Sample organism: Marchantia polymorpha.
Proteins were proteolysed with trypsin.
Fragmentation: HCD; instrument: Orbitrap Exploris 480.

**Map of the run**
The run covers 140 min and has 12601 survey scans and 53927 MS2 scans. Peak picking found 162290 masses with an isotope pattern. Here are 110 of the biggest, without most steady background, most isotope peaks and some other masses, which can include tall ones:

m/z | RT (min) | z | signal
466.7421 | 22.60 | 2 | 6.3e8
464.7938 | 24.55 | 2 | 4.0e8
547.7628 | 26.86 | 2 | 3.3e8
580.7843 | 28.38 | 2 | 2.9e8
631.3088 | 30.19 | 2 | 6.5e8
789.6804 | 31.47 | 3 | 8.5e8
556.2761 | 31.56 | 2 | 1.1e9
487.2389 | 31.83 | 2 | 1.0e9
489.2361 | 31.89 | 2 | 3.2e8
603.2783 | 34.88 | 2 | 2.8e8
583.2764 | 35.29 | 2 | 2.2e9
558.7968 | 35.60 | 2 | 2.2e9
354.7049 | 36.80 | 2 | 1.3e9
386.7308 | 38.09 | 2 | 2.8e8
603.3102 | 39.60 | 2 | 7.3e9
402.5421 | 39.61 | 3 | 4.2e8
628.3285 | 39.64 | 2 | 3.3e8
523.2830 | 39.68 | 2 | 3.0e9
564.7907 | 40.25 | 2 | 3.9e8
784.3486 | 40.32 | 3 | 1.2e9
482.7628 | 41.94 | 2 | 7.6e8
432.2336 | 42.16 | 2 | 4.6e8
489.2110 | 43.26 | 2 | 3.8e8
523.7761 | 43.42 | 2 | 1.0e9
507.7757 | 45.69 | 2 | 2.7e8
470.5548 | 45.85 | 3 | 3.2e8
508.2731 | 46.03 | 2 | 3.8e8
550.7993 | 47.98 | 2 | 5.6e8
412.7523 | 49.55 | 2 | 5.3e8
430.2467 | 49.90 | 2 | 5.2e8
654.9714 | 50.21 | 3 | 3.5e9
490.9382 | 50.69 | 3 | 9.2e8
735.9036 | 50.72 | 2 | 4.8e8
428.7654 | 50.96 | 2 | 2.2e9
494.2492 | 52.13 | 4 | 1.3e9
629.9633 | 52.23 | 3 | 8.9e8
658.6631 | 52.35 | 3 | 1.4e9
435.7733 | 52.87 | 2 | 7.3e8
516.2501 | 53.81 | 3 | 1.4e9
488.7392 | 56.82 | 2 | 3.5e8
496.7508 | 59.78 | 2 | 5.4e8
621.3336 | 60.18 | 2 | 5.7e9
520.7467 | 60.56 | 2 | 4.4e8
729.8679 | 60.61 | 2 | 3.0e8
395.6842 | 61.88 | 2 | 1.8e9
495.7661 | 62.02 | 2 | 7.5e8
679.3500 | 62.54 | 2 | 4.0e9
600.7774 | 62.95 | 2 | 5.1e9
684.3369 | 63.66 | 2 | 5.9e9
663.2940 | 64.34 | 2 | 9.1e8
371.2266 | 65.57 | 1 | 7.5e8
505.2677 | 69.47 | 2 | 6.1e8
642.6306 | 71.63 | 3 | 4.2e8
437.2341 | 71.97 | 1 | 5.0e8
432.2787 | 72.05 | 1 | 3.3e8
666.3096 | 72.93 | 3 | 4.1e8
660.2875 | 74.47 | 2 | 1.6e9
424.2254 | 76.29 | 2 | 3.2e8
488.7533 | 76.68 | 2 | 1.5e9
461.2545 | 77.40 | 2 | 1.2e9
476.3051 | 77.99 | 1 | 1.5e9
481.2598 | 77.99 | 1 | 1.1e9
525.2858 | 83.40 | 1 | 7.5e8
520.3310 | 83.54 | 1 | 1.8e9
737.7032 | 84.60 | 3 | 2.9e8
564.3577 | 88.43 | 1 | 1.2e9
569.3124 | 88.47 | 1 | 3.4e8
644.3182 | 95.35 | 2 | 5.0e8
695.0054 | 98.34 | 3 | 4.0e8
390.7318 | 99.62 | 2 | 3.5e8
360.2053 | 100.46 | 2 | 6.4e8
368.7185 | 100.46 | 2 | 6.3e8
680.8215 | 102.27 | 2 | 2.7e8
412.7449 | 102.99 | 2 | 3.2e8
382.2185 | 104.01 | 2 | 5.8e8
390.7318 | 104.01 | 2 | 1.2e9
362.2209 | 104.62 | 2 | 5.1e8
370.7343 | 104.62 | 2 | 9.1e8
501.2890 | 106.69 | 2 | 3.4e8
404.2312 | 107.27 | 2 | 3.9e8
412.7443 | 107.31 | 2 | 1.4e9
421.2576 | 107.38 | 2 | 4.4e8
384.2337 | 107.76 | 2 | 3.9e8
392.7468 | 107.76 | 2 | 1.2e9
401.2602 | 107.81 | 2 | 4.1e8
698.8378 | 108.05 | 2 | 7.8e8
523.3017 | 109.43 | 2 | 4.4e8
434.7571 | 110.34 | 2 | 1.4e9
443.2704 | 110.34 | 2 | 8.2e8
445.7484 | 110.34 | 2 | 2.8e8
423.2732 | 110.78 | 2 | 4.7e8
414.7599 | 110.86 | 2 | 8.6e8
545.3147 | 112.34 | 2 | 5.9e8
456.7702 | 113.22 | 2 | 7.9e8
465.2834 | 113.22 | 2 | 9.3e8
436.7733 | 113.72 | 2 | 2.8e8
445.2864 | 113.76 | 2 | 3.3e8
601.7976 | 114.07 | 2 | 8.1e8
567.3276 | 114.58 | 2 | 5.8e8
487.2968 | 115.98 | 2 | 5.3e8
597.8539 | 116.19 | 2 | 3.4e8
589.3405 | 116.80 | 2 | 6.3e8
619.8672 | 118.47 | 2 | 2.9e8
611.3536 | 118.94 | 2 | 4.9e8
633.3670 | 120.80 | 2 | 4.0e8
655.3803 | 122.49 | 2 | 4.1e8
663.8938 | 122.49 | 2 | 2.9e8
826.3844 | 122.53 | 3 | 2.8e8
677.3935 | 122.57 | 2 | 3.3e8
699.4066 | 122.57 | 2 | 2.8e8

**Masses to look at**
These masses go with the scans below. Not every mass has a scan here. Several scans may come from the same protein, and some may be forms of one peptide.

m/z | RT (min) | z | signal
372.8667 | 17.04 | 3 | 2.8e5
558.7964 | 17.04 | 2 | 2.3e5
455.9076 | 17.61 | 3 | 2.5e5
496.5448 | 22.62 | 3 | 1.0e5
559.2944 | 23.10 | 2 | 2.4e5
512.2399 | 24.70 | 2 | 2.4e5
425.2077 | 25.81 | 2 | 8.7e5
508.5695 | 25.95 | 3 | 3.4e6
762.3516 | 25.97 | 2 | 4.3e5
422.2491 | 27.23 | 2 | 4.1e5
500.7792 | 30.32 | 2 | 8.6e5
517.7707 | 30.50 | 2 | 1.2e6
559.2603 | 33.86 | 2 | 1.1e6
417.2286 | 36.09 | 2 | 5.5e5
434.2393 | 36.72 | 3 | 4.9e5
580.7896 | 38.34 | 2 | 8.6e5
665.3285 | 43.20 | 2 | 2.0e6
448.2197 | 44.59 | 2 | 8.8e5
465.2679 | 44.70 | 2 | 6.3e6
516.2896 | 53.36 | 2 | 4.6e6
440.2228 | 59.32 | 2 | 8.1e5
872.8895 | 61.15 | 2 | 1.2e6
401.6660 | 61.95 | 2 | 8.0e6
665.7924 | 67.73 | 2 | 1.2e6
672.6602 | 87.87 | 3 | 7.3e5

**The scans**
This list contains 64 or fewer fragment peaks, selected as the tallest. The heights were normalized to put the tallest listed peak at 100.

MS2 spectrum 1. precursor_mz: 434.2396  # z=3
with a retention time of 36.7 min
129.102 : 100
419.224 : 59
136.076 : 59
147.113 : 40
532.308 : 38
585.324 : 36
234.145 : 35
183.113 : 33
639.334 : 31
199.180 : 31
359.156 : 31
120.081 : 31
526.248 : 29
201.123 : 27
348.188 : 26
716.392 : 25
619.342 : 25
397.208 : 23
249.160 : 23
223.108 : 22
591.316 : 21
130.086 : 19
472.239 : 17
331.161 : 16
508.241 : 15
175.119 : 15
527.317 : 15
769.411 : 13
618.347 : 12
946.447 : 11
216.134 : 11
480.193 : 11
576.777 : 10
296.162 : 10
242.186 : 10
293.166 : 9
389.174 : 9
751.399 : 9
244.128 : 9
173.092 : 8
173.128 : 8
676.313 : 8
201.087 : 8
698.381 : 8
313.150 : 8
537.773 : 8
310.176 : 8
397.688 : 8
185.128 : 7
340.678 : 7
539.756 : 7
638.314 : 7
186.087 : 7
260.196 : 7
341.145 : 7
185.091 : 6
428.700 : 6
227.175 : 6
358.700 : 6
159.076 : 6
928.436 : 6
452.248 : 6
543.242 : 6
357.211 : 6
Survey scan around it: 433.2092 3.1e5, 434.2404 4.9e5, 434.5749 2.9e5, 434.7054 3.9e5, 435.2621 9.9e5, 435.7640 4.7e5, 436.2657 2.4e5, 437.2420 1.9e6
Match: LLKDDPSLANSK 0.99
Protein: non-specific serine/threonine protein kinase (AXG93_2752s1760, A0A176VUW8)
Fragment annotation:
129.10 → y1-H2O+
130.09 → y1-NH3+
147.11 → y1+
199.18 → a2+
216.13 → y2-H2O+
227.18 → b2+
234.15 → y2+
293.17 → b5++
310.18 → y6++
331.16 → y3-NH3+
348.19 → y3+
357.21 → internal LKD
358.70 → y7++
359.16 → internal KDD
419.22 → y4+
472.24 → internal LKDD
532.31 → y5+
537.77 → y10++
585.32 → b5+
619.34 → y6+
698.38 → y7-H2O+
716.39 → y7+
751.40 → b7-H2O+
769.41 → b7+
928.44 → y9-H2O+
946.45 → y9+

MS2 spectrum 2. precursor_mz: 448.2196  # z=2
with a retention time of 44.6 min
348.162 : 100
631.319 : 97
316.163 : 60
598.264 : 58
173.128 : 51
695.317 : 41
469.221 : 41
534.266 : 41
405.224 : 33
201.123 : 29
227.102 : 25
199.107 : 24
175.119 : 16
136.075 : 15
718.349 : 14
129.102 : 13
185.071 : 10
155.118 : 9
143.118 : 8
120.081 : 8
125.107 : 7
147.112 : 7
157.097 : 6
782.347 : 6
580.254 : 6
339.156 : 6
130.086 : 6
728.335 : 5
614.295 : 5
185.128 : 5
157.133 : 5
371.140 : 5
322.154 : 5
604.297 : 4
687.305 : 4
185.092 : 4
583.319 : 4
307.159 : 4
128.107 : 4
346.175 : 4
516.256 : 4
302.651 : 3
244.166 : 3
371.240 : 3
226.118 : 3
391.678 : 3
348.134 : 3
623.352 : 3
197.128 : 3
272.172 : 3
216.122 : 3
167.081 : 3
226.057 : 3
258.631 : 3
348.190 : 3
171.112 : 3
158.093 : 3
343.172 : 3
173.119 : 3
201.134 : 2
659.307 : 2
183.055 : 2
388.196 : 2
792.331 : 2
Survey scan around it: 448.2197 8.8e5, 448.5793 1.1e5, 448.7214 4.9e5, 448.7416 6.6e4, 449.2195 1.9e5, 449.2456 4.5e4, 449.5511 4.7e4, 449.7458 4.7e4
Match: LSPEFM[Oxidation]R 0.99
Protein: Coiled-coil domain-containing protein 47 (AXG93_4421s1320, A0A176WFX9)
Fragment annotation:
120.08 → Imm-F
157.10 → internal SP-CO
158.09 → y1-NH3+
167.08 → internal SP-H2O
173.13 → a2+
175.12 → y1+
185.09 → internal SP
199.11 → internal PE-CO
201.12 → b2+
227.10 → internal PE
316.16 → y5-CH4SO++
322.15 → y2+
339.16 → y5-H2O++
348.16 → y5++
391.68 → y6++
405.22 → y3-CH4SO+
469.22 → y3+
534.27 → y4-CH4SO+
580.25 → y4-H2O+
598.26 → y4+
631.32 → y5-CH4SO+
695.32 → y5+
718.35 → y6-CH4SO+
782.35 → y6+

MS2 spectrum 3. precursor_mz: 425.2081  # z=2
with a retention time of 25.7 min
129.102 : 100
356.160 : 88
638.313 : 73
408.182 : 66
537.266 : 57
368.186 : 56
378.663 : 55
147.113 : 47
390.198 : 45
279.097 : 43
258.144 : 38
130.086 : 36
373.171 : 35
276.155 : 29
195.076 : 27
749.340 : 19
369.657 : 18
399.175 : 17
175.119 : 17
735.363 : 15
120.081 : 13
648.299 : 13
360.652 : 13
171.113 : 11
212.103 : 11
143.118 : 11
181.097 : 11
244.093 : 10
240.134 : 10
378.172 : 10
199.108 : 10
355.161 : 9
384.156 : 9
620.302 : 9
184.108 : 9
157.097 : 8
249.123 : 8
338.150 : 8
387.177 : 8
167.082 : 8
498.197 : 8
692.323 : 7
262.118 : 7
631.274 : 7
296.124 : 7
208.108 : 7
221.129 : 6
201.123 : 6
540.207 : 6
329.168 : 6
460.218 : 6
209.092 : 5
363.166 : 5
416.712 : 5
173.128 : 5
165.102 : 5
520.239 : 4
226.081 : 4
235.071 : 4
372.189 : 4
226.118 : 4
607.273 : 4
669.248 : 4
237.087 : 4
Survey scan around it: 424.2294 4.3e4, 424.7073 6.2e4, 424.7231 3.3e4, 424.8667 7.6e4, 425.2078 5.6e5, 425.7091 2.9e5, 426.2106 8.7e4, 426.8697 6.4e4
Match: NPTFNEK 0.99
Protein: C2 domain-containing protein (AXG93_17s1130, A0A176VHY6)
Fragment annotation:
120.08 → Imm-F
129.10 → y1-H2O+
130.09 → y1-NH3+
147.11 → y1+
171.11 → internal PT-CO
181.10 → internal PT-H2O
184.11 → a2+
195.08 → b2-NH3+
199.11 → internal PT
212.10 → b2+
221.13 → internal TF-CO
226.08 → internal NE-H2O
244.09 → internal NE
249.12 → internal TF
258.14 → y2-H2O+
262.12 → internal FN
276.16 → y2+
296.12 → b3-NH3+
363.17 → internal TFN
368.19 → y6++
372.19 → y3-H2O+
373.17 → y3-NH3+
390.20 → y3+
460.22 → b4+
520.24 → y4-NH3+
537.27 → y4+
620.30 → y5-H2O+
638.31 → y5+
735.36 → y6+

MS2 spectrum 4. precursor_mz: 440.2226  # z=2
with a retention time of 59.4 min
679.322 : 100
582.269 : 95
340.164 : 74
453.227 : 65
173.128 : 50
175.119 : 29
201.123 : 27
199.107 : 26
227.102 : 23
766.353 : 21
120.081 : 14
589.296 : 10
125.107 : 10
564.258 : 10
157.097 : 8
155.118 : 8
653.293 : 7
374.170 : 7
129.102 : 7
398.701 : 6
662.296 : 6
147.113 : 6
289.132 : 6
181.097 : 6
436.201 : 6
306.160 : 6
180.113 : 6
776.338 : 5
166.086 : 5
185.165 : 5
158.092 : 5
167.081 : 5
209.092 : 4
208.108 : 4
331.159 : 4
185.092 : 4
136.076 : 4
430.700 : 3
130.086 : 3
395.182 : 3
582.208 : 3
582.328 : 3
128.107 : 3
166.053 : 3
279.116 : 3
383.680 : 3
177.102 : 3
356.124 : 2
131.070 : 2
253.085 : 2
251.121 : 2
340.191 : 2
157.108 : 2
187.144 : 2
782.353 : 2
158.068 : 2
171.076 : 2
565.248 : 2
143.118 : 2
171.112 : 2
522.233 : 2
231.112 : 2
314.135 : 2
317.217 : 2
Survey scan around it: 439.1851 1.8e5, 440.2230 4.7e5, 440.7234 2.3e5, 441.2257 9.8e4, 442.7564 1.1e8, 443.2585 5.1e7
Relative to scan 2, this peptide measures about 15.99 Da lighter. The peaks in common include scan 2's b2+ and y1+. Shifted by that mass, divided by the ion's charge: that scan's y2+ to 306.16, y3+ to 453.23, y4+ to 582.27, y5+ to 679.32, y5++ to 340.16.
Match: LSPEFMR 0.99
Protein: Coiled-coil domain-containing protein 47 (AXG93_4421s1320, A0A176WFX9)
Fragment annotation:
120.08 → Imm-F
157.10 → internal SP-CO
157.11 → y1-H2O+
158.09 → y1-NH3+
167.08 → internal SP-H2O
173.13 → a2+
175.12 → y1+
185.09 → internal SP
199.11 → internal PE-CO
201.12 → b2+
209.09 → internal PE-H2O
227.10 → internal PE
251.12 → internal FM-CO
279.12 → internal FM
289.13 → y2-NH3+
306.16 → y2+
314.14 → internal SPE
331.16 → y5-H2O++
340.16 → y5++
374.17 → internal PEF
383.68 → y6++
436.20 → y3-NH3+
453.23 → y3+
564.26 → y4-H2O+
565.25 → y4-NH3+
582.27 → y4+
662.30 → y5-NH3+
679.32 → y5+
766.35 → y6+

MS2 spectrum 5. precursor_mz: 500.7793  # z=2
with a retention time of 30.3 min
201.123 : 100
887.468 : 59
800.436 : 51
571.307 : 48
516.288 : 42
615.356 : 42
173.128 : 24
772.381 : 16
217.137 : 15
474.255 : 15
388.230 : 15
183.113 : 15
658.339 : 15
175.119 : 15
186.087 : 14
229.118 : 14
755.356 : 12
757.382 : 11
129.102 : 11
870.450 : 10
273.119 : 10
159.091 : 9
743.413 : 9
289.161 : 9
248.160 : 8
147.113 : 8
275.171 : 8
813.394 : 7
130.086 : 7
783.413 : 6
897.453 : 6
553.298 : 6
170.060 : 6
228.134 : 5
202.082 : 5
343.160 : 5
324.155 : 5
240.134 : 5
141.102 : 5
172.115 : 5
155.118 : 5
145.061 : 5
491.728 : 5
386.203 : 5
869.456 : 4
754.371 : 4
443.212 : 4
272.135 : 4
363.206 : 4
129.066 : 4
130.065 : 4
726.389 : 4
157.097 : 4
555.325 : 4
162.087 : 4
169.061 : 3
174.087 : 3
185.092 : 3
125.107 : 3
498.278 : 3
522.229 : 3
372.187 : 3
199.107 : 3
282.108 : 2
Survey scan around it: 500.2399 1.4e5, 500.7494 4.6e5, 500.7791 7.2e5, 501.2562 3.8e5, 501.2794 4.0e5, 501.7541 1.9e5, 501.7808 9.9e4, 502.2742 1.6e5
Match: LSGQVQVNR 0.99
Protein: 50S ribosomal protein L35 (AXG93_1276s1070, A0A176WGX0)
Fragment annotation:
145.06 → internal SG
173.13 → a2+
175.12 → y1+
183.11 → b2-H2O+
186.09 → internal GQ
201.12 → b2+
228.13 → internal QV
240.13 → b3-H2O+
272.14 → y2-NH3+
273.12 → internal SGQ
289.16 → y2+
372.19 → internal SGQV
386.20 → b4+
388.23 → y3+
498.28 → y4-H2O+
516.29 → y4+
615.36 → y5+
726.39 → y6-NH3+
743.41 → y6+
783.41 → y7-NH3+
800.44 → y7+
869.46 → y8-H2O+
887.47 → y8+

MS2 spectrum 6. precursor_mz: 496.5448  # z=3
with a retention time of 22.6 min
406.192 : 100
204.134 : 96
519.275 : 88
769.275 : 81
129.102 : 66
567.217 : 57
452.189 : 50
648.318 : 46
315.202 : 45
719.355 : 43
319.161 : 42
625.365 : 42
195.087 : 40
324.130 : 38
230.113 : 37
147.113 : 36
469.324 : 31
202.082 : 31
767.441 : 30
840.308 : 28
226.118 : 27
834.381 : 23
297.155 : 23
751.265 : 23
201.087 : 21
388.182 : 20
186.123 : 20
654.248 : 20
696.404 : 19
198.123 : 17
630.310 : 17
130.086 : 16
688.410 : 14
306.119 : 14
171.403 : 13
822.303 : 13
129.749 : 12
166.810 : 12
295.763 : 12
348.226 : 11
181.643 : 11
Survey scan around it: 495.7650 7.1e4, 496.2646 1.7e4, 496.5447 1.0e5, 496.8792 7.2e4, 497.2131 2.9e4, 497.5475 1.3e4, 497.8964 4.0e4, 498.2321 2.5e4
Match: HGEQDSDAELSDGK 0.99
Protein: Uncharacterized protein (AXG93_1200s1620, A0A176WJA1)
Fragment annotation:
129.10 → y1-H2O+
130.09 → y1-NH3+
147.11 → y1+
186.12 → y2-H2O+
195.09 → b2+
201.09 → internal AE
204.13 → y2+
306.12 → b3-H2O+
319.16 → y3+
324.13 → b3+
388.18 → y4-H2O+
406.19 → y4+
452.19 → b4+
519.28 → y5+
567.22 → b5+
630.31 → y6-H2O+
648.32 → y6+
654.25 → b6+
719.36 → y7+
751.27 → b7-H2O+
769.28 → b7+
822.30 → b8-H2O+
834.38 → y8+
840.31 → b8+

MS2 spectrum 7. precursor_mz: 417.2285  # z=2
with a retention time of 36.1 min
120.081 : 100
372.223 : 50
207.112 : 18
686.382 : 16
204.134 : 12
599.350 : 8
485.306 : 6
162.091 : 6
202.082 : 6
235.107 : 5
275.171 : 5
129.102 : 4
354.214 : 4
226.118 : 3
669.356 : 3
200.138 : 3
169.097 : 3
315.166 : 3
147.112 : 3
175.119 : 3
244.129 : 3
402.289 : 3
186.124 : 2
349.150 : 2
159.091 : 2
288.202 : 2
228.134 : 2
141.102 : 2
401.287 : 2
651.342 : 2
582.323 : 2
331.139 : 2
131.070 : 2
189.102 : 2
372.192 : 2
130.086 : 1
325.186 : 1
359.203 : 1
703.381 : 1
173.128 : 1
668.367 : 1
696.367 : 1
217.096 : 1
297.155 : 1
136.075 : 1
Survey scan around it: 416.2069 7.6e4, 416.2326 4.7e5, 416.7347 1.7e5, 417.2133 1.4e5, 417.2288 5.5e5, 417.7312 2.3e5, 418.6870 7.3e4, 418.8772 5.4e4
Match: FSNLPAGK 0.99
Protein: Uncharacterized protein (AXG93_1200s1620, A0A176WJA1)
Fragment annotation:
120.08 → Imm-F
129.10 → y1-H2O+
130.09 → y1-NH3+
141.10 → internal PA-CO
147.11 → y1+
169.10 → internal PA
186.12 → y2-H2O+
200.14 → internal NL-CO
202.08 → internal SN
204.13 → y2+
207.11 → a2+
217.10 → b2-H2O+
226.12 → internal PAG
228.13 → internal NL
235.11 → b2+
275.17 → y3+
297.16 → internal SNL-H2O
315.17 → internal SNL
325.19 → internal NLP
331.14 → b3-H2O+
349.15 → b3+
354.21 → y4-H2O+
372.22 → y4+
485.31 → y5+
582.32 → y6-NH3+
599.35 → y6+
668.37 → y7-H2O+
669.36 → y7-NH3+
686.38 → y7+

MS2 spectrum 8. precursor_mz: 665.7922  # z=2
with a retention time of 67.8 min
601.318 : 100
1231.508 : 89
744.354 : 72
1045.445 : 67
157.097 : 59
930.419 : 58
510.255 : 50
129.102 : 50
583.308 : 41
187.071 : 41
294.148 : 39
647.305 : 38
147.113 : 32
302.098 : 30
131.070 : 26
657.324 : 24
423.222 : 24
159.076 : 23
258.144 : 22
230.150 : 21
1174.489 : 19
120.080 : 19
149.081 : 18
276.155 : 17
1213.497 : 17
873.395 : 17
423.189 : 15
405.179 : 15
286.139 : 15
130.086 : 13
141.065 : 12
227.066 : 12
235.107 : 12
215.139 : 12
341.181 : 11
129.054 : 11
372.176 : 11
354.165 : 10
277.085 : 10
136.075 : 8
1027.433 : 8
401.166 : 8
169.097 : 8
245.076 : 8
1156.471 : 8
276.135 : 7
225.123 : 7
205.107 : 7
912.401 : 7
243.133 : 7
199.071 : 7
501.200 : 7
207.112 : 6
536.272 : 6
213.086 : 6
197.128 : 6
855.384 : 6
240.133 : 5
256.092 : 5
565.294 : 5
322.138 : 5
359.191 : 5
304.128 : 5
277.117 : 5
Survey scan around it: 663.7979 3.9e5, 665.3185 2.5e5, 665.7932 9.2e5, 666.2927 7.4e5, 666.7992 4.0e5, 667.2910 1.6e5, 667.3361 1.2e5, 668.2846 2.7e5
Match: VGEDGESFSFEK 0.99
Protein: Uncharacterized protein (AXG93_1200s1620, A0A176WJA1)
Fragment annotation:
120.08 → Imm-F
129.10 → a2+
130.09 → y1-NH3+
147.11 → y1+
157.10 → b2+
159.08 → internal GE-CO
187.07 → internal GE
207.11 → internal SF-CO
227.07 → internal ED-H2O
235.11 → internal SF
245.08 → internal ED
258.14 → a3+
276.16 → y2+
277.12 → internal FE
286.14 → b3+
302.10 → internal GED
304.13 → internal SFS-H2O
322.14 → internal SFS
401.17 → b4+
423.22 → y3+
510.26 → y4+
657.32 → y5+
744.35 → y6+
855.38 → y7-H2O+
873.40 → y7+
912.40 → y8-H2O+
930.42 → y8+
1027.43 → y9-H2O+
1045.45 → y9+
1156.47 → y10-H2O+
1174.49 → y10+
1213.50 → y11-H2O+
1231.51 → y11+

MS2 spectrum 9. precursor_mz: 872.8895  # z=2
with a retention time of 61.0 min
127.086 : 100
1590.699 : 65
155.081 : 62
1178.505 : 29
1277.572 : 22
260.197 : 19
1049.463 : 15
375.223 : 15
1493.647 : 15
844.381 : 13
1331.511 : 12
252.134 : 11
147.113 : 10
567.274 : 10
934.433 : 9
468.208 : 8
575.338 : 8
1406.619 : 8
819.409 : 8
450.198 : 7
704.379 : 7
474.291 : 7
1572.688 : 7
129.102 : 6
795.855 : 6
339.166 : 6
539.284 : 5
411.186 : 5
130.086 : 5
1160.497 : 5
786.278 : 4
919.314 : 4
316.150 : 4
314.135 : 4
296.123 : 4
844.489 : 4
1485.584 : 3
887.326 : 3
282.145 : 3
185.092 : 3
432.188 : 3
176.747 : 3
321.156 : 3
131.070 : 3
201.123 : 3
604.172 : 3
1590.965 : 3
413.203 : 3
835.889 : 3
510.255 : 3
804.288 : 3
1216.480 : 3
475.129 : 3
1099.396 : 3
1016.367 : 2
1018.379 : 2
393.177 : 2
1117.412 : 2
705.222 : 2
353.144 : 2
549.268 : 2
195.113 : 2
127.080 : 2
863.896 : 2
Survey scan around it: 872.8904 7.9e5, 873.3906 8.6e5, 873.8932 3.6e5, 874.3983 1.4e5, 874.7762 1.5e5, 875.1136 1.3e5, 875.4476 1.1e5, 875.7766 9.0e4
Match: GPPSEVEDDDETVDLK 0.99
Protein: Coiled-coil domain-containing protein 47 (AXG93_4421s1320, A0A176WFX9)
Fragment annotation:
127.09 → a2+
129.10 → y1-H2O+
130.09 → y1-NH3+
147.11 → y1+
155.08 → b2+
185.09 → internal PS
195.11 → internal PP
201.12 → internal TV
252.13 → b3+
260.20 → y2+
282.15 → internal PPS
296.12 → internal PSE-H2O
314.14 → internal PSE
316.15 → internal SEV
321.16 → b4-H2O+
339.17 → b4+
375.22 → y3+
411.19 → internal PPSE
413.20 → internal PSEV
450.20 → b5-H2O+
468.21 → b5+
474.29 → y4+
475.13 → internal EDDD
510.26 → internal PPSEV
539.28 → a6+
549.27 → b6-H2O+
567.27 → b6+
575.34 → y5+
704.38 → y6+
795.86 → y14++
819.41 → y7+
844.38 → y15++
934.43 → y8+
1049.46 → y9+
1160.50 → y10-H2O+
1178.51 → y10+
1277.57 → y11+
1406.62 → y12+
1485.58 → b14+
1493.65 → y13+
1572.69 → y14-H2O+
1590.70 → y14+

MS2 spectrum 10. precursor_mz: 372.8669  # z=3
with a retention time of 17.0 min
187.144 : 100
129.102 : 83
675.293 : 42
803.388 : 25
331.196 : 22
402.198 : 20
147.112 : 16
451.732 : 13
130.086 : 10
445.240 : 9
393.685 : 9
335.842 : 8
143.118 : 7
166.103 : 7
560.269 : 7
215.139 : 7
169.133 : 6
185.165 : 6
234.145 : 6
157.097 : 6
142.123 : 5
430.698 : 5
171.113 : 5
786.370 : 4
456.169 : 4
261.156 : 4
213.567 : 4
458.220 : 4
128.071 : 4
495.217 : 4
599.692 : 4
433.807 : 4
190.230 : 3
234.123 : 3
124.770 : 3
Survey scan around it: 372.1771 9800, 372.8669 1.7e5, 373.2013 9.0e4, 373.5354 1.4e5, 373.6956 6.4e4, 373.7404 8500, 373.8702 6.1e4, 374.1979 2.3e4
Match: TIVKDDNPSK 0.99
Protein: Uncharacterized protein (AXG93_1200s1620, A0A176WJA1)
Fragment annotation:
129.10 → y1-H2O+
130.09 → y1-NH3+
147.11 → y1+
157.10 → y3-H2O++
166.10 → y3++
187.14 → a2+
215.14 → b2+
234.15 → y2+
331.20 → y3+
393.69 → y7-NH3++
402.20 → y7++
445.24 → y4+
451.73 → y8++
560.27 → y5+
675.29 → y6+
803.39 → y7+

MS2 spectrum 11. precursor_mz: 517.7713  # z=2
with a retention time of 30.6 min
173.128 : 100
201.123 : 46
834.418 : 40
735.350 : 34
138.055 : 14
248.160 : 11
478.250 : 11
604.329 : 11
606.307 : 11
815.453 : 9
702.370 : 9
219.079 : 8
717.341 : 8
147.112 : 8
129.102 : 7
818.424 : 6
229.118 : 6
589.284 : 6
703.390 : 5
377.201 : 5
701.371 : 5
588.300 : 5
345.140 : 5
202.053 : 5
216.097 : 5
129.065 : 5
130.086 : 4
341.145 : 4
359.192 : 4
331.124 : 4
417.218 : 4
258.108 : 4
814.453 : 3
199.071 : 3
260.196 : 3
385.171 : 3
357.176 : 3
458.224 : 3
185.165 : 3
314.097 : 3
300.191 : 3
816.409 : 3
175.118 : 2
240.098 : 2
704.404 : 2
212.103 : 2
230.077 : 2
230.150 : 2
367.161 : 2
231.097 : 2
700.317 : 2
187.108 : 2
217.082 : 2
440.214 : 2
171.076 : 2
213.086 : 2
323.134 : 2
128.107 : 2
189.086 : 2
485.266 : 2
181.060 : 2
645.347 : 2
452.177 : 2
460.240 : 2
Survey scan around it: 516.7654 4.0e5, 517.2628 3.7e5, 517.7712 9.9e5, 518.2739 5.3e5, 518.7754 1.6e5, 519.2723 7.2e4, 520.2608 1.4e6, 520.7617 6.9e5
Match: SLVEQTETK 0.99
Protein: Translation initiation factor eIF2B subunit delta (AXG93_4486s1080, A0A176W8Z4)
Fragment annotation:
129.10 → y1-H2O+
130.09 → y1-NH3+
147.11 → y1+
173.13 → a2+
201.12 → b2+
213.09 → internal TE-H2O
229.12 → internal VE
230.15 → y2-H2O+
231.10 → internal TE
240.10 → internal EQ-H2O
248.16 → y2+
258.11 → internal EQ
300.19 → b3+
357.18 → internal VEQ
359.19 → y3-H2O+
377.20 → y3+
458.22 → internal VEQT
460.24 → y4-H2O+
478.25 → y4+
588.30 → y5-H2O+
589.28 → y5-NH3+
606.31 → y5+
717.34 → y6-H2O+
735.35 → y6+
816.41 → y7-H2O+
834.42 → y7+

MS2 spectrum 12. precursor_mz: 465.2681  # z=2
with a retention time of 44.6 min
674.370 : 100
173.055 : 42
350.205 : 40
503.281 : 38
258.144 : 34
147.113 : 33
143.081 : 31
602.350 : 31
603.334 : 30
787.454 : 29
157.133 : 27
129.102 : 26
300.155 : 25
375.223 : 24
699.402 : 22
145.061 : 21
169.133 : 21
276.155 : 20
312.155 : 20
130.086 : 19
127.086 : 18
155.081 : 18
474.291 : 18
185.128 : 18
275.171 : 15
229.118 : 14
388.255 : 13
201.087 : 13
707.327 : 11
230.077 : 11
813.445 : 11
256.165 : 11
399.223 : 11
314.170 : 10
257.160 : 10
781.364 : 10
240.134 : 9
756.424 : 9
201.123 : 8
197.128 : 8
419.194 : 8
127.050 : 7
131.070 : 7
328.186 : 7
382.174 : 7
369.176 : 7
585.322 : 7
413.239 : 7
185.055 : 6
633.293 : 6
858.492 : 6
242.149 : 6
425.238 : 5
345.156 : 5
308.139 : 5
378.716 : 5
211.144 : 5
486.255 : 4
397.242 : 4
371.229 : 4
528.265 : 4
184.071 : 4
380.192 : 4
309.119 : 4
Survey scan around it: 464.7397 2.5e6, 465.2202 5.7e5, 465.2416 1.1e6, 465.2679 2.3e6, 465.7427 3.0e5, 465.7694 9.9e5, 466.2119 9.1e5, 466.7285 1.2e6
Match: AAIAEVVEK 0.99
Protein: Mitochondrial pyruvate carrier (AXG93_2022s1060, A0A176VZD5)
Fragment annotation:
129.10 → y1-H2O+
130.09 → y1-NH3+
143.08 → b2+
147.11 → y1+
256.17 → b3+
258.14 → y2-H2O+
276.16 → y2+
300.16 → internal AEV
314.17 → internal IAE
328.19 → internal EVV
375.22 → y3+
399.22 → internal AEVV
413.24 → internal IAEV
474.29 → y4+
585.32 → y5-H2O+
603.33 → y5+
674.37 → y6+
787.45 → y7+
858.49 → y8+

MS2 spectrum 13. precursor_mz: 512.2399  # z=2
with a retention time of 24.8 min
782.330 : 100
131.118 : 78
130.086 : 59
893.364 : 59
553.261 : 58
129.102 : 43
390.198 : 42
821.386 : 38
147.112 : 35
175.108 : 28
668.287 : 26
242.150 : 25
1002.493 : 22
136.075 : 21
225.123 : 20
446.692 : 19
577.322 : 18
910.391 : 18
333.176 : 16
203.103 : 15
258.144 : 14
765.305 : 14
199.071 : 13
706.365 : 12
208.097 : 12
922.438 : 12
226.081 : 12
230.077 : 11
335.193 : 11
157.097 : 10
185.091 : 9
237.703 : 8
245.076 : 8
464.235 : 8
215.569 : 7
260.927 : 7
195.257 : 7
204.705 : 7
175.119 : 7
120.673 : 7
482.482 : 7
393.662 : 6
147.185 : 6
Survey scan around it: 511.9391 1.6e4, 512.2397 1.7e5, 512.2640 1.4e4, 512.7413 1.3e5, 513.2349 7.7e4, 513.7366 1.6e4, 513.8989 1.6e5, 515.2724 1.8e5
Match: LQNDYGGEK 0.99
Protein: Mitochondrial pyruvate carrier (AXG93_2022s1060, A0A176VZD5)
Fragment annotation:
129.10 → y1-H2O+
130.09 → y1-NH3+
136.08 → Imm-Y
147.11 → y1+
225.12 → b2-NH3+
230.08 → internal ND
242.15 → b2+
258.14 → y2-H2O+
333.18 → y3+
390.20 → y4+
446.69 → y8-H2O++
553.26 → y5+
668.29 → y6+
765.31 → y7-NH3+
782.33 → y7+
893.36 → y8-NH3+
910.39 → y8+

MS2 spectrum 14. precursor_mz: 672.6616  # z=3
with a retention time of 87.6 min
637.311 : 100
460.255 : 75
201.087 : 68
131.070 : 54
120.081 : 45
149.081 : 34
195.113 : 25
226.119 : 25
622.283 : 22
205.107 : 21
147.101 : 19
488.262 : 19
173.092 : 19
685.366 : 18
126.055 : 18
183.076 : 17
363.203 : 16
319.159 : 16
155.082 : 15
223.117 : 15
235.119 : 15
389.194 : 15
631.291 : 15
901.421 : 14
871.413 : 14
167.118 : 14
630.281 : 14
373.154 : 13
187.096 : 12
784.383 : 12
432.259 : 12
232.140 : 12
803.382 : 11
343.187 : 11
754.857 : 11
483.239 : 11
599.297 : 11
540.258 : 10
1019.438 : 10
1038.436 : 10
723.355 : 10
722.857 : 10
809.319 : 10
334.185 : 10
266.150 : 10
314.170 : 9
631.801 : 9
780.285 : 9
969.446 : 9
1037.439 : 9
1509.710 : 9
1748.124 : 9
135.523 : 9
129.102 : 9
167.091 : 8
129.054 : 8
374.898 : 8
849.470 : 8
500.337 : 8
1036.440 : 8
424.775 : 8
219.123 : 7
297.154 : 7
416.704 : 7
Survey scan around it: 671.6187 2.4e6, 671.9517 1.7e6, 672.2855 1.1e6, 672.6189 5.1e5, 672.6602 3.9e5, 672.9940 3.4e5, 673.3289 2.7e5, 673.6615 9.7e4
Match: not identified

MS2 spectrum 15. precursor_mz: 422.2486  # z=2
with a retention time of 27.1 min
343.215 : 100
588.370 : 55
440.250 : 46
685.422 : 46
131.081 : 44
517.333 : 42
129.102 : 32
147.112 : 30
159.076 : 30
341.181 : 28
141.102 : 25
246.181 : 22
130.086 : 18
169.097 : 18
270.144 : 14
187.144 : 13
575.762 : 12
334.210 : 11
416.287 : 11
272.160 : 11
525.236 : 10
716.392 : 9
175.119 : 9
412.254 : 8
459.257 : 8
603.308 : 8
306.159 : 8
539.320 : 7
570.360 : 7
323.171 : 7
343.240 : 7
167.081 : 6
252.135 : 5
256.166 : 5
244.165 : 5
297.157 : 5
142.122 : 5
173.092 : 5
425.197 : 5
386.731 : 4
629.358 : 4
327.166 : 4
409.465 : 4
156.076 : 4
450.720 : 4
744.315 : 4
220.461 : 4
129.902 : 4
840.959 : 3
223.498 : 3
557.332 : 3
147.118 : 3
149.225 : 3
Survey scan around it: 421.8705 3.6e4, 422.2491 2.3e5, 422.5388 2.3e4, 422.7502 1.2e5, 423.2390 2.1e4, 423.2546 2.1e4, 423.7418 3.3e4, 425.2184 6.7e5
Match: ASPATAVVK 0.99
Protein: Uncharacterized protein (AXG93_1200s1620, A0A176WJA1)
Fragment annotation:
129.10 → y1-H2O+
130.09 → y1-NH3+
131.08 → a2+
141.10 → internal PA-CO
147.11 → y1+
159.08 → b2+
169.10 → internal PA
173.09 → internal AT
246.18 → y2+
252.14 → internal PAT-H2O
270.14 → internal PAT
272.16 → internal TAV
327.17 → b4+
334.21 → y7-H2O++
341.18 → internal PATA
343.22 → y7++
386.73 → y8++
416.29 → y4+
440.25 → internal PATAV
517.33 → y5+
539.32 → internal PATAVV
570.36 → y6-H2O+
588.37 → y6+
685.42 → y7+

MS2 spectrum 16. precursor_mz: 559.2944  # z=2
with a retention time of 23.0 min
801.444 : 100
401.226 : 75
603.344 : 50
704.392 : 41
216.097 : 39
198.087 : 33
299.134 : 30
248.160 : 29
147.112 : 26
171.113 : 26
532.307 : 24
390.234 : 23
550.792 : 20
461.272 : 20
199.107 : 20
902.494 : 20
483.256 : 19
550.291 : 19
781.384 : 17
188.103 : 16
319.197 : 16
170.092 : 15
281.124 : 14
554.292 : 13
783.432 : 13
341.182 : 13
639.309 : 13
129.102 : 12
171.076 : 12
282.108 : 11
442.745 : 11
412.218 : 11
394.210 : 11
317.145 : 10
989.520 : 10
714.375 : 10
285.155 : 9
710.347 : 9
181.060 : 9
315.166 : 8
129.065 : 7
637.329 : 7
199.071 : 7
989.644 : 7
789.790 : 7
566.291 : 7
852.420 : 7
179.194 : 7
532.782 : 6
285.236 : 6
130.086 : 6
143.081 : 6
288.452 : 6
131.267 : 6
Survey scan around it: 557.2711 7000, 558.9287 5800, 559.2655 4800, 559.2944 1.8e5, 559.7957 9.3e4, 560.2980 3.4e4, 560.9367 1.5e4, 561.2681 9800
Match: QSTPTAAAAATK 0.99
Protein: Coiled-coil domain-containing protein 47 (AXG93_4421s1320, A0A176WFX9)
Fragment annotation:
129.10 → y1-H2O+
130.09 → y1-NH3+
143.08 → internal AA
147.11 → y1+
171.11 → internal TP-CO
188.10 → a2+
198.09 → b2-H2O+
199.07 → b2-NH3+
199.11 → internal TP
216.10 → b2+
248.16 → y2+
285.16 → internal AAAA
299.13 → b3-H2O+
315.17 → internal TAAA
317.15 → b3+
319.20 → y3+
341.18 → internal PTAA
390.23 → y4+
401.23 → y9++
412.22 → internal PTAAA
442.75 → y10-H2O++
461.27 → y5+
483.26 → internal PTAAAA
532.31 → y6+
550.29 → precursor-H2O++
550.79 → precursor-H2O++ isotope
603.34 → y7+
639.31 → b7-H2O+
704.39 → y8+
710.35 → b8-H2O+
781.38 → b9-H2O+
783.43 → y9-H2O+
801.44 → y9+
852.42 → b10-H2O+
902.49 → y10+
989.52 → y11+

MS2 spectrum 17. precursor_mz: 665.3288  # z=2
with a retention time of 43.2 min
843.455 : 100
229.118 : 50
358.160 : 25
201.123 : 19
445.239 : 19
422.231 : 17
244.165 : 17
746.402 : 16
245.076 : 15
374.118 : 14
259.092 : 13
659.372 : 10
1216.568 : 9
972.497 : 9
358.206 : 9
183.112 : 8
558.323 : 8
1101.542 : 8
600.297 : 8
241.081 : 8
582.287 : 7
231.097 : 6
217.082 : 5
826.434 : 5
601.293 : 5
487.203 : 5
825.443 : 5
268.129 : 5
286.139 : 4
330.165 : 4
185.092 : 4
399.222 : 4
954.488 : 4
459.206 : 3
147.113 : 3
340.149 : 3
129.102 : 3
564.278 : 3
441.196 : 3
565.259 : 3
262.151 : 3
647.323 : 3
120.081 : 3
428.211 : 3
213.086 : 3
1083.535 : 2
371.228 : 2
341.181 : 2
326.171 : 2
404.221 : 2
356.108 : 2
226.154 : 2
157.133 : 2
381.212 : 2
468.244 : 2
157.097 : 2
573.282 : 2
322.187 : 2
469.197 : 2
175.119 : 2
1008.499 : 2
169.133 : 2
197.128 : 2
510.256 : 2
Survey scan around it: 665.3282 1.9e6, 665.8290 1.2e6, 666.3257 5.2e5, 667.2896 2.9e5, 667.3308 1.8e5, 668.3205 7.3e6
Match: LDEEPSTISNPK 0.99
Protein: Uridine kinase (AXG93_939s1120, A0A176VNQ6)
Fragment annotation:
129.10 → y1-H2O+
147.11 → y1+
157.10 → internal PS-CO
185.09 → internal PS
201.12 → a2+
217.08 → internal DE-CO
226.15 → y2-H2O+
229.12 → b2+
231.10 → internal EE-CO
241.08 → internal EE-H2O
244.17 → y2+
245.08 → internal DE
259.09 → internal EE
268.13 → internal PST-H2O
286.14 → internal PST
330.17 → a3+
340.15 → b3-H2O+
341.18 → y3-NH3+
356.11 → internal DEE-H2O
358.16 → b3+
358.21 → y3+
374.12 → internal DEE
399.22 → internal PSTI
422.23 → y8++
428.21 → y4-NH3+
445.24 → y4+
459.21 → a4+
469.20 → b4-H2O+
487.20 → b4+
558.32 → y5+
600.30 → internal PSTISN
659.37 → y6+
746.40 → y7+
825.44 → y8-H2O+
826.43 → y8-NH3+
843.46 → y8+
954.49 → y9-H2O+
972.50 → y9+
1083.54 → y10-H2O+
1101.54 → y10+
1216.57 → y11+

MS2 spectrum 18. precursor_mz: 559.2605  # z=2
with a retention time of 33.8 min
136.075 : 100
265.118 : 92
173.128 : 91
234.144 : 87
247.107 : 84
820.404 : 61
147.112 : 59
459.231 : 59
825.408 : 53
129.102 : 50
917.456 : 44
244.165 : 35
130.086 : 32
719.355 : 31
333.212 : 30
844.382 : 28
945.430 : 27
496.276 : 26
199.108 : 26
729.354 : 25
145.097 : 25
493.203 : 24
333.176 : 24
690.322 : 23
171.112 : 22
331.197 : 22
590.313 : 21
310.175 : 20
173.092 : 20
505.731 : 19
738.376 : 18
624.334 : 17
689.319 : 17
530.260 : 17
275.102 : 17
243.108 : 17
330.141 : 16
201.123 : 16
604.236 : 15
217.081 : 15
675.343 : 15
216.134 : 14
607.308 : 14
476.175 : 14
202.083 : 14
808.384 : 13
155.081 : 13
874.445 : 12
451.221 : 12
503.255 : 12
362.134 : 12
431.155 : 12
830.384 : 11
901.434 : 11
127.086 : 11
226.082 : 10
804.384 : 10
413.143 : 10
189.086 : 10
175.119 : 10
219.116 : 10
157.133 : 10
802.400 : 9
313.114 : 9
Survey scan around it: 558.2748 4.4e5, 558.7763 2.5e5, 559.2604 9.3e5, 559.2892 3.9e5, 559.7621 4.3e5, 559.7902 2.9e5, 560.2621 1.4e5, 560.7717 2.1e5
Match: ATTDAQGYYK 0.99
Protein: Uncharacterized protein (AXG93_1200s1620, A0A176WJA1)
Fragment annotation:
129.10 → y1-H2O+
130.09 → y1-NH3+
136.08 → Imm-Y
145.10 → a2+
147.11 → y1+
155.08 → b2-H2O+
173.09 → b2+
310.18 → y2+
530.26 → y4+
729.35 → y6+
844.38 → y7+
945.43 → y8+

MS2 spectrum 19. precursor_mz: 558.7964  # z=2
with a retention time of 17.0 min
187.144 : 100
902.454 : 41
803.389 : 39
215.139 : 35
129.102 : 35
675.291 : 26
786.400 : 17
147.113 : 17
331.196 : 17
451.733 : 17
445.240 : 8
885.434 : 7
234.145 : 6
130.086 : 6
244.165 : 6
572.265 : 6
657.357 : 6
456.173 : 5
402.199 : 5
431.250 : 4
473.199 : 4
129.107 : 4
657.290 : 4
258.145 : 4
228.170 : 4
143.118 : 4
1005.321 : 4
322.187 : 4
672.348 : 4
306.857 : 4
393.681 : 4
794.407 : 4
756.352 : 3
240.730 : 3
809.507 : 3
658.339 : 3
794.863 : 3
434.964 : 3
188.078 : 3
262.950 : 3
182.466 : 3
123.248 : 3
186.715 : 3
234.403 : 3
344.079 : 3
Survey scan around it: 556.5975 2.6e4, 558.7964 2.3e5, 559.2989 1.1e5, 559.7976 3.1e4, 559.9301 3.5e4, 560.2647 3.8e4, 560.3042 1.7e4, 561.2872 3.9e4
Same neutral mass as scan 10, in a different charge state and at about the same time. The peaks in common include scan 10's y1+, y2+, y3+, y4+, y6+, y7+, y7++ and y8++.
Match: TIVKDDNPSK 0.99
Protein: Uncharacterized protein (AXG93_1200s1620, A0A176WJA1)
Fragment annotation:
129.10 → y1-H2O+
130.09 → y1-NH3+
147.11 → y1+
187.14 → a2+
215.14 → b2+
228.17 → internal VK
234.15 → y2+
331.20 → y3+
393.68 → y7-NH3++
402.20 → y7++
445.24 → y4+
451.73 → y8++
473.20 → internal KDDN
657.29 → y6-H2O+
672.35 → b6+
675.29 → y6+
786.40 → b7+
803.39 → y7+
885.43 → y8-NH3+
902.45 → y8+

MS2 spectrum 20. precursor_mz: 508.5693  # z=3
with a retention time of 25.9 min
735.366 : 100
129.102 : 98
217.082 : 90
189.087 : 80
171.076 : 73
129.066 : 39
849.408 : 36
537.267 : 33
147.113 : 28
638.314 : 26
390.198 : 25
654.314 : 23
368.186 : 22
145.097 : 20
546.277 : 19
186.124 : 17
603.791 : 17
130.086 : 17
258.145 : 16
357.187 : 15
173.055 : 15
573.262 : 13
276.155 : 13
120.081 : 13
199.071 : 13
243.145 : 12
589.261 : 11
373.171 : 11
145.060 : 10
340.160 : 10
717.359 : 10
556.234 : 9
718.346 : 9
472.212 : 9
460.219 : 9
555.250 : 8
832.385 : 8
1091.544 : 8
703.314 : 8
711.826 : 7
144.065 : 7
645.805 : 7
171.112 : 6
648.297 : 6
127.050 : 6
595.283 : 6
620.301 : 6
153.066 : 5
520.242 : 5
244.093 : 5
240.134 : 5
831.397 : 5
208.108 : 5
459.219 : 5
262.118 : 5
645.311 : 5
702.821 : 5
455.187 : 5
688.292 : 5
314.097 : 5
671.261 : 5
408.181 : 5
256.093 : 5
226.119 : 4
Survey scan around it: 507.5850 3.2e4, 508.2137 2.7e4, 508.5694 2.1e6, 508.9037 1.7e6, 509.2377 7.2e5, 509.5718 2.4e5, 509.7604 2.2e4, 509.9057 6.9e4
Against scan 3, the neutral mass is about 674.28 Da heavier. The peaks in common include scan 3's y1+, y2+, y3+, y4+, y5+, y6+ and y6++.
Match: TDTDGGKNPTFNEK 0.99
Protein: C2 domain-containing protein (AXG93_17s1130, A0A176VHY6)
Fragment annotation:
120.08 → Imm-F
129.10 → y1-H2O+
130.09 → y1-NH3+
145.06 → internal DG-CO
147.11 → y1+
173.06 → internal DG
186.12 → internal GK
189.09 → a2+
199.07 → b2-H2O+
217.08 → b2+
243.15 → internal KN
244.09 → internal NE
258.15 → y2-H2O+
262.12 → internal FN
276.16 → y2+
357.19 → internal GGKN
368.19 → y6++
373.17 → y3-NH3+
390.20 → y3+
460.22 → internal NPTF
520.24 → y4-NH3+
537.27 → y4+
546.28 → y10++
589.26 → internal PTFNE
595.28 → y11-NH3++
603.79 → y11++
620.30 → y5-H2O+
638.31 → y5+
645.31 → y12-H2O++
645.81 → y12-NH3++
654.31 → y12++
702.82 → y13-H2O++
703.31 → y13-NH3++
711.83 → y13++
717.36 → y6-H2O+
718.35 → y6-NH3+
735.37 → y6+
831.40 → y7-H2O+
832.39 → y7-NH3+
849.41 → y7+
1091.54 → y10+

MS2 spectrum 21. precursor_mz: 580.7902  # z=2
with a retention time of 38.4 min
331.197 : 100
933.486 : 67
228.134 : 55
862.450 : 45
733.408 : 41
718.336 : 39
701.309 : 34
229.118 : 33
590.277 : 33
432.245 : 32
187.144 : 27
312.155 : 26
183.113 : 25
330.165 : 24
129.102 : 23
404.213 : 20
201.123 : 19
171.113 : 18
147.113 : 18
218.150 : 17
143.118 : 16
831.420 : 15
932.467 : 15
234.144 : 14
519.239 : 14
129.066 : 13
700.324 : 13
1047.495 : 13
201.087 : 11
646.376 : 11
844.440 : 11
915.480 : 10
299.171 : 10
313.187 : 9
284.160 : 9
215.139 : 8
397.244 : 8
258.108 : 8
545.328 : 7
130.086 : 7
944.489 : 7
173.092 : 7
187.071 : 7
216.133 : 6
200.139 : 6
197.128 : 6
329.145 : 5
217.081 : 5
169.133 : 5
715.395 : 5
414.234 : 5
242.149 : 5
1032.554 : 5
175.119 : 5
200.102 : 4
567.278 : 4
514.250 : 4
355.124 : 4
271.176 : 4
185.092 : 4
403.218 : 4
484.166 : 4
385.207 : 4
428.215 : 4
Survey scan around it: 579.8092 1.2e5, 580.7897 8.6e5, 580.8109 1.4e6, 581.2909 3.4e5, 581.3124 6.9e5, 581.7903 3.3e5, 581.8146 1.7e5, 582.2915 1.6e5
Match: LDTIQADGEAK 0.99
Protein: BAG domain-containing protein (AXG93_4295s1410, A0A176WDI6)
Fragment annotation:
129.10 → y1-H2O+
130.09 → y1-NH3+
147.11 → y1+
200.14 → y2-H2O+
201.12 → a2+
218.15 → y2+
229.12 → b2+
258.11 → internal GEA
312.16 → b3-H2O+
313.19 → internal IQA
330.17 → b3+
404.21 → y4+
414.23 → internal TIQA
519.24 → y5+
590.28 → y6+
700.32 → y7-H2O+
701.31 → y7-NH3+
718.34 → y7+
831.42 → y8+
932.47 → y9+
1047.50 → y10+
Another precursor seems to contribute: GAVAESTLTPSK/2 at m/z 580.81, with b2+ 129.07, b3+ 228.13, y2+ 234.14, b4+ 299.17, y3+ 331.20, b5+ 428.22, y4+ 432.25, y5+ 545.33, y6+ 646.38, y7+ 733.41, y8+ 862.45, y9+ 933.49, y10+ 1032.55

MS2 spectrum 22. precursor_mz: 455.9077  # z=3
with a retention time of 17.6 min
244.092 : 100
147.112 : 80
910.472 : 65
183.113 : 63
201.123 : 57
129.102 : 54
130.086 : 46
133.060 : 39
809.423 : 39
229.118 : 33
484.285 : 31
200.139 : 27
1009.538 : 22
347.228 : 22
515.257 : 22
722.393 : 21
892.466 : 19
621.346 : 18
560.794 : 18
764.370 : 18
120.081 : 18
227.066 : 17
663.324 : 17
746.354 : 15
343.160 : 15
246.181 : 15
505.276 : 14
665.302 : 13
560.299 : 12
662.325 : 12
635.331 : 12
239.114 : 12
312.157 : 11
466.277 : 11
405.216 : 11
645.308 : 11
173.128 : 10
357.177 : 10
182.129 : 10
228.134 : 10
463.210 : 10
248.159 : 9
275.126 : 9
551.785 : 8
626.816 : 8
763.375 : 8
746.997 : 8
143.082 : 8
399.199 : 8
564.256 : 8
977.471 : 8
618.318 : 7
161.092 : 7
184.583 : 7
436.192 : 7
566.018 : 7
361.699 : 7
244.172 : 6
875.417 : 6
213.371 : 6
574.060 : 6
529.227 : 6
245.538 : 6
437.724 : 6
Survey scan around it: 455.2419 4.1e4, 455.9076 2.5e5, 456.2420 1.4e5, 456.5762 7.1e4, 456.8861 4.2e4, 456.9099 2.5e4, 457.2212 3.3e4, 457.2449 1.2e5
Match: LDQVTSTHHTVK 0.99
Protein: Uncharacterized protein (AXG93_1200s1620, A0A176WJA1)
Fragment annotation:
129.10 → y1-H2O+
130.09 → y1-NH3+
147.11 → y1+
200.14 → internal QV-CO
201.12 → a2+
228.13 → internal QV
229.12 → b2+
239.11 → internal TH
244.09 → internal DQ
246.18 → y2+
275.13 → internal HH
343.16 → internal DQV
347.23 → y3+
357.18 → b3+
361.70 → y6++
405.22 → y7++
466.28 → y4-H2O+
484.29 → y4+
505.28 → y9++
560.30 → y10-H2O++
560.79 → y10-NH3++
621.35 → y5+
626.82 → y11++
722.39 → y6+
809.42 → y7+
892.47 → y8-H2O+
910.47 → y8+
1009.54 → y9+

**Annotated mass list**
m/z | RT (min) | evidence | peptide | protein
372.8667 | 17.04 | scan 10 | TIVKDDNPSK | Uncharacterized protein (A0A176WJA1)
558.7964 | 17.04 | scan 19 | TIVKDDNPSK | Uncharacterized protein (A0A176WJA1)
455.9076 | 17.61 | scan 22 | LDQVTSTHHTVK | Uncharacterized protein (A0A176WJA1)
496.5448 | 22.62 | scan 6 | HGEQDSDAELSDGK | Uncharacterized protein (A0A176WJA1)
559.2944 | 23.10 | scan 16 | QSTPTAAAAATK | Coiled-coil domain-containing protein 47 (A0A176WFX9)
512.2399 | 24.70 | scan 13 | LQNDYGGEK | Mitochondrial pyruvate carrier (A0A176VZD5)
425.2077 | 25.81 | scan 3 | NPTFNEK | C2 domain-containing protein (A0A176VHY6)
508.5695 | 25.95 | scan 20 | TDTDGGKNPTFNEK | C2 domain-containing protein (A0A176VHY6)
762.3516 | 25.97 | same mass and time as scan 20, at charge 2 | TDTDGGKNPTFNEK | C2 domain-containing protein (A0A176VHY6)
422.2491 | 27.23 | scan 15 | ASPATAVVK | Uncharacterized protein (A0A176WJA1)
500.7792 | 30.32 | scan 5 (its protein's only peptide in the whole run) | LSGQVQVNR | 50S ribosomal protein L35 (A0A176WGX0) (rests on one peptide)
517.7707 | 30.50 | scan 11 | SLVEQTETK | Translation initiation factor eIF2B subunit delta (A0A176W8Z4)
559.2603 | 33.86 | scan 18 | ATTDAQGYYK | Uncharacterized protein (A0A176WJA1)
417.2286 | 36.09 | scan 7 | FSNLPAGK | Uncharacterized protein (A0A176WJA1)
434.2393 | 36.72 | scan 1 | LLKDDPSLANSK | non-specific serine/threonine protein kinase (A0A176VUW8)
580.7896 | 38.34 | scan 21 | LDTIQADGEAK | BAG domain-containing protein (A0A176WDI6)
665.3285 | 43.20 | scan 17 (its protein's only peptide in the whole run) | LDEEPSTISNPK | Uridine kinase (A0A176VNQ6) (rests on one peptide)
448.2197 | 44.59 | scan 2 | LSPEFM[Oxidation]R | Coiled-coil domain-containing protein 47 (A0A176WFX9)
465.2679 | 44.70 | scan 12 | AAIAEVVEK | Mitochondrial pyruvate carrier (A0A176VZD5)
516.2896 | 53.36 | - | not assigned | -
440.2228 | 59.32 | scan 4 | LSPEFMR | Coiled-coil domain-containing protein 47 (A0A176WFX9)
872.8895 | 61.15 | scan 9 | GPPSEVEDDDETVDLK | Coiled-coil domain-containing protein 47 (A0A176WFX9)
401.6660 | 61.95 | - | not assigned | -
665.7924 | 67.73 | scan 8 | VGEDGESFSFEK | Uncharacterized protein (A0A176WJA1)
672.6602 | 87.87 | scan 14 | not assigned | -

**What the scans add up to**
- Scans 2, 4, 9 and 16: 3 peptides of Coiled-coil domain-containing protein 47 (AXG93_4421s1320, A0A176WFX9). These scans cover residues 88-103, 160-171 and 480-486 of its 510 residues.
- Scans 3 and 20: 2 peptides of C2 domain-containing protein (AXG93_17s1130, A0A176VHY6). These scans cover residues 49-62 of its 341 residues.
- Scans 6, 7, 8, 10, 15, 18, 19 and 22: 7 peptides of Uncharacterized protein (AXG93_1200s1620, A0A176WJA1). These scans cover residues 182-189, 360-381, 543-554, 753-766, 1065-1074 and 1078-1086 of its 1266 residues.
- Scans 12 and 13: 2 peptides of Mitochondrial pyruvate carrier (AXG93_2022s1060, A0A176VZD5). These scans cover residues 93-110 of its 113 residues.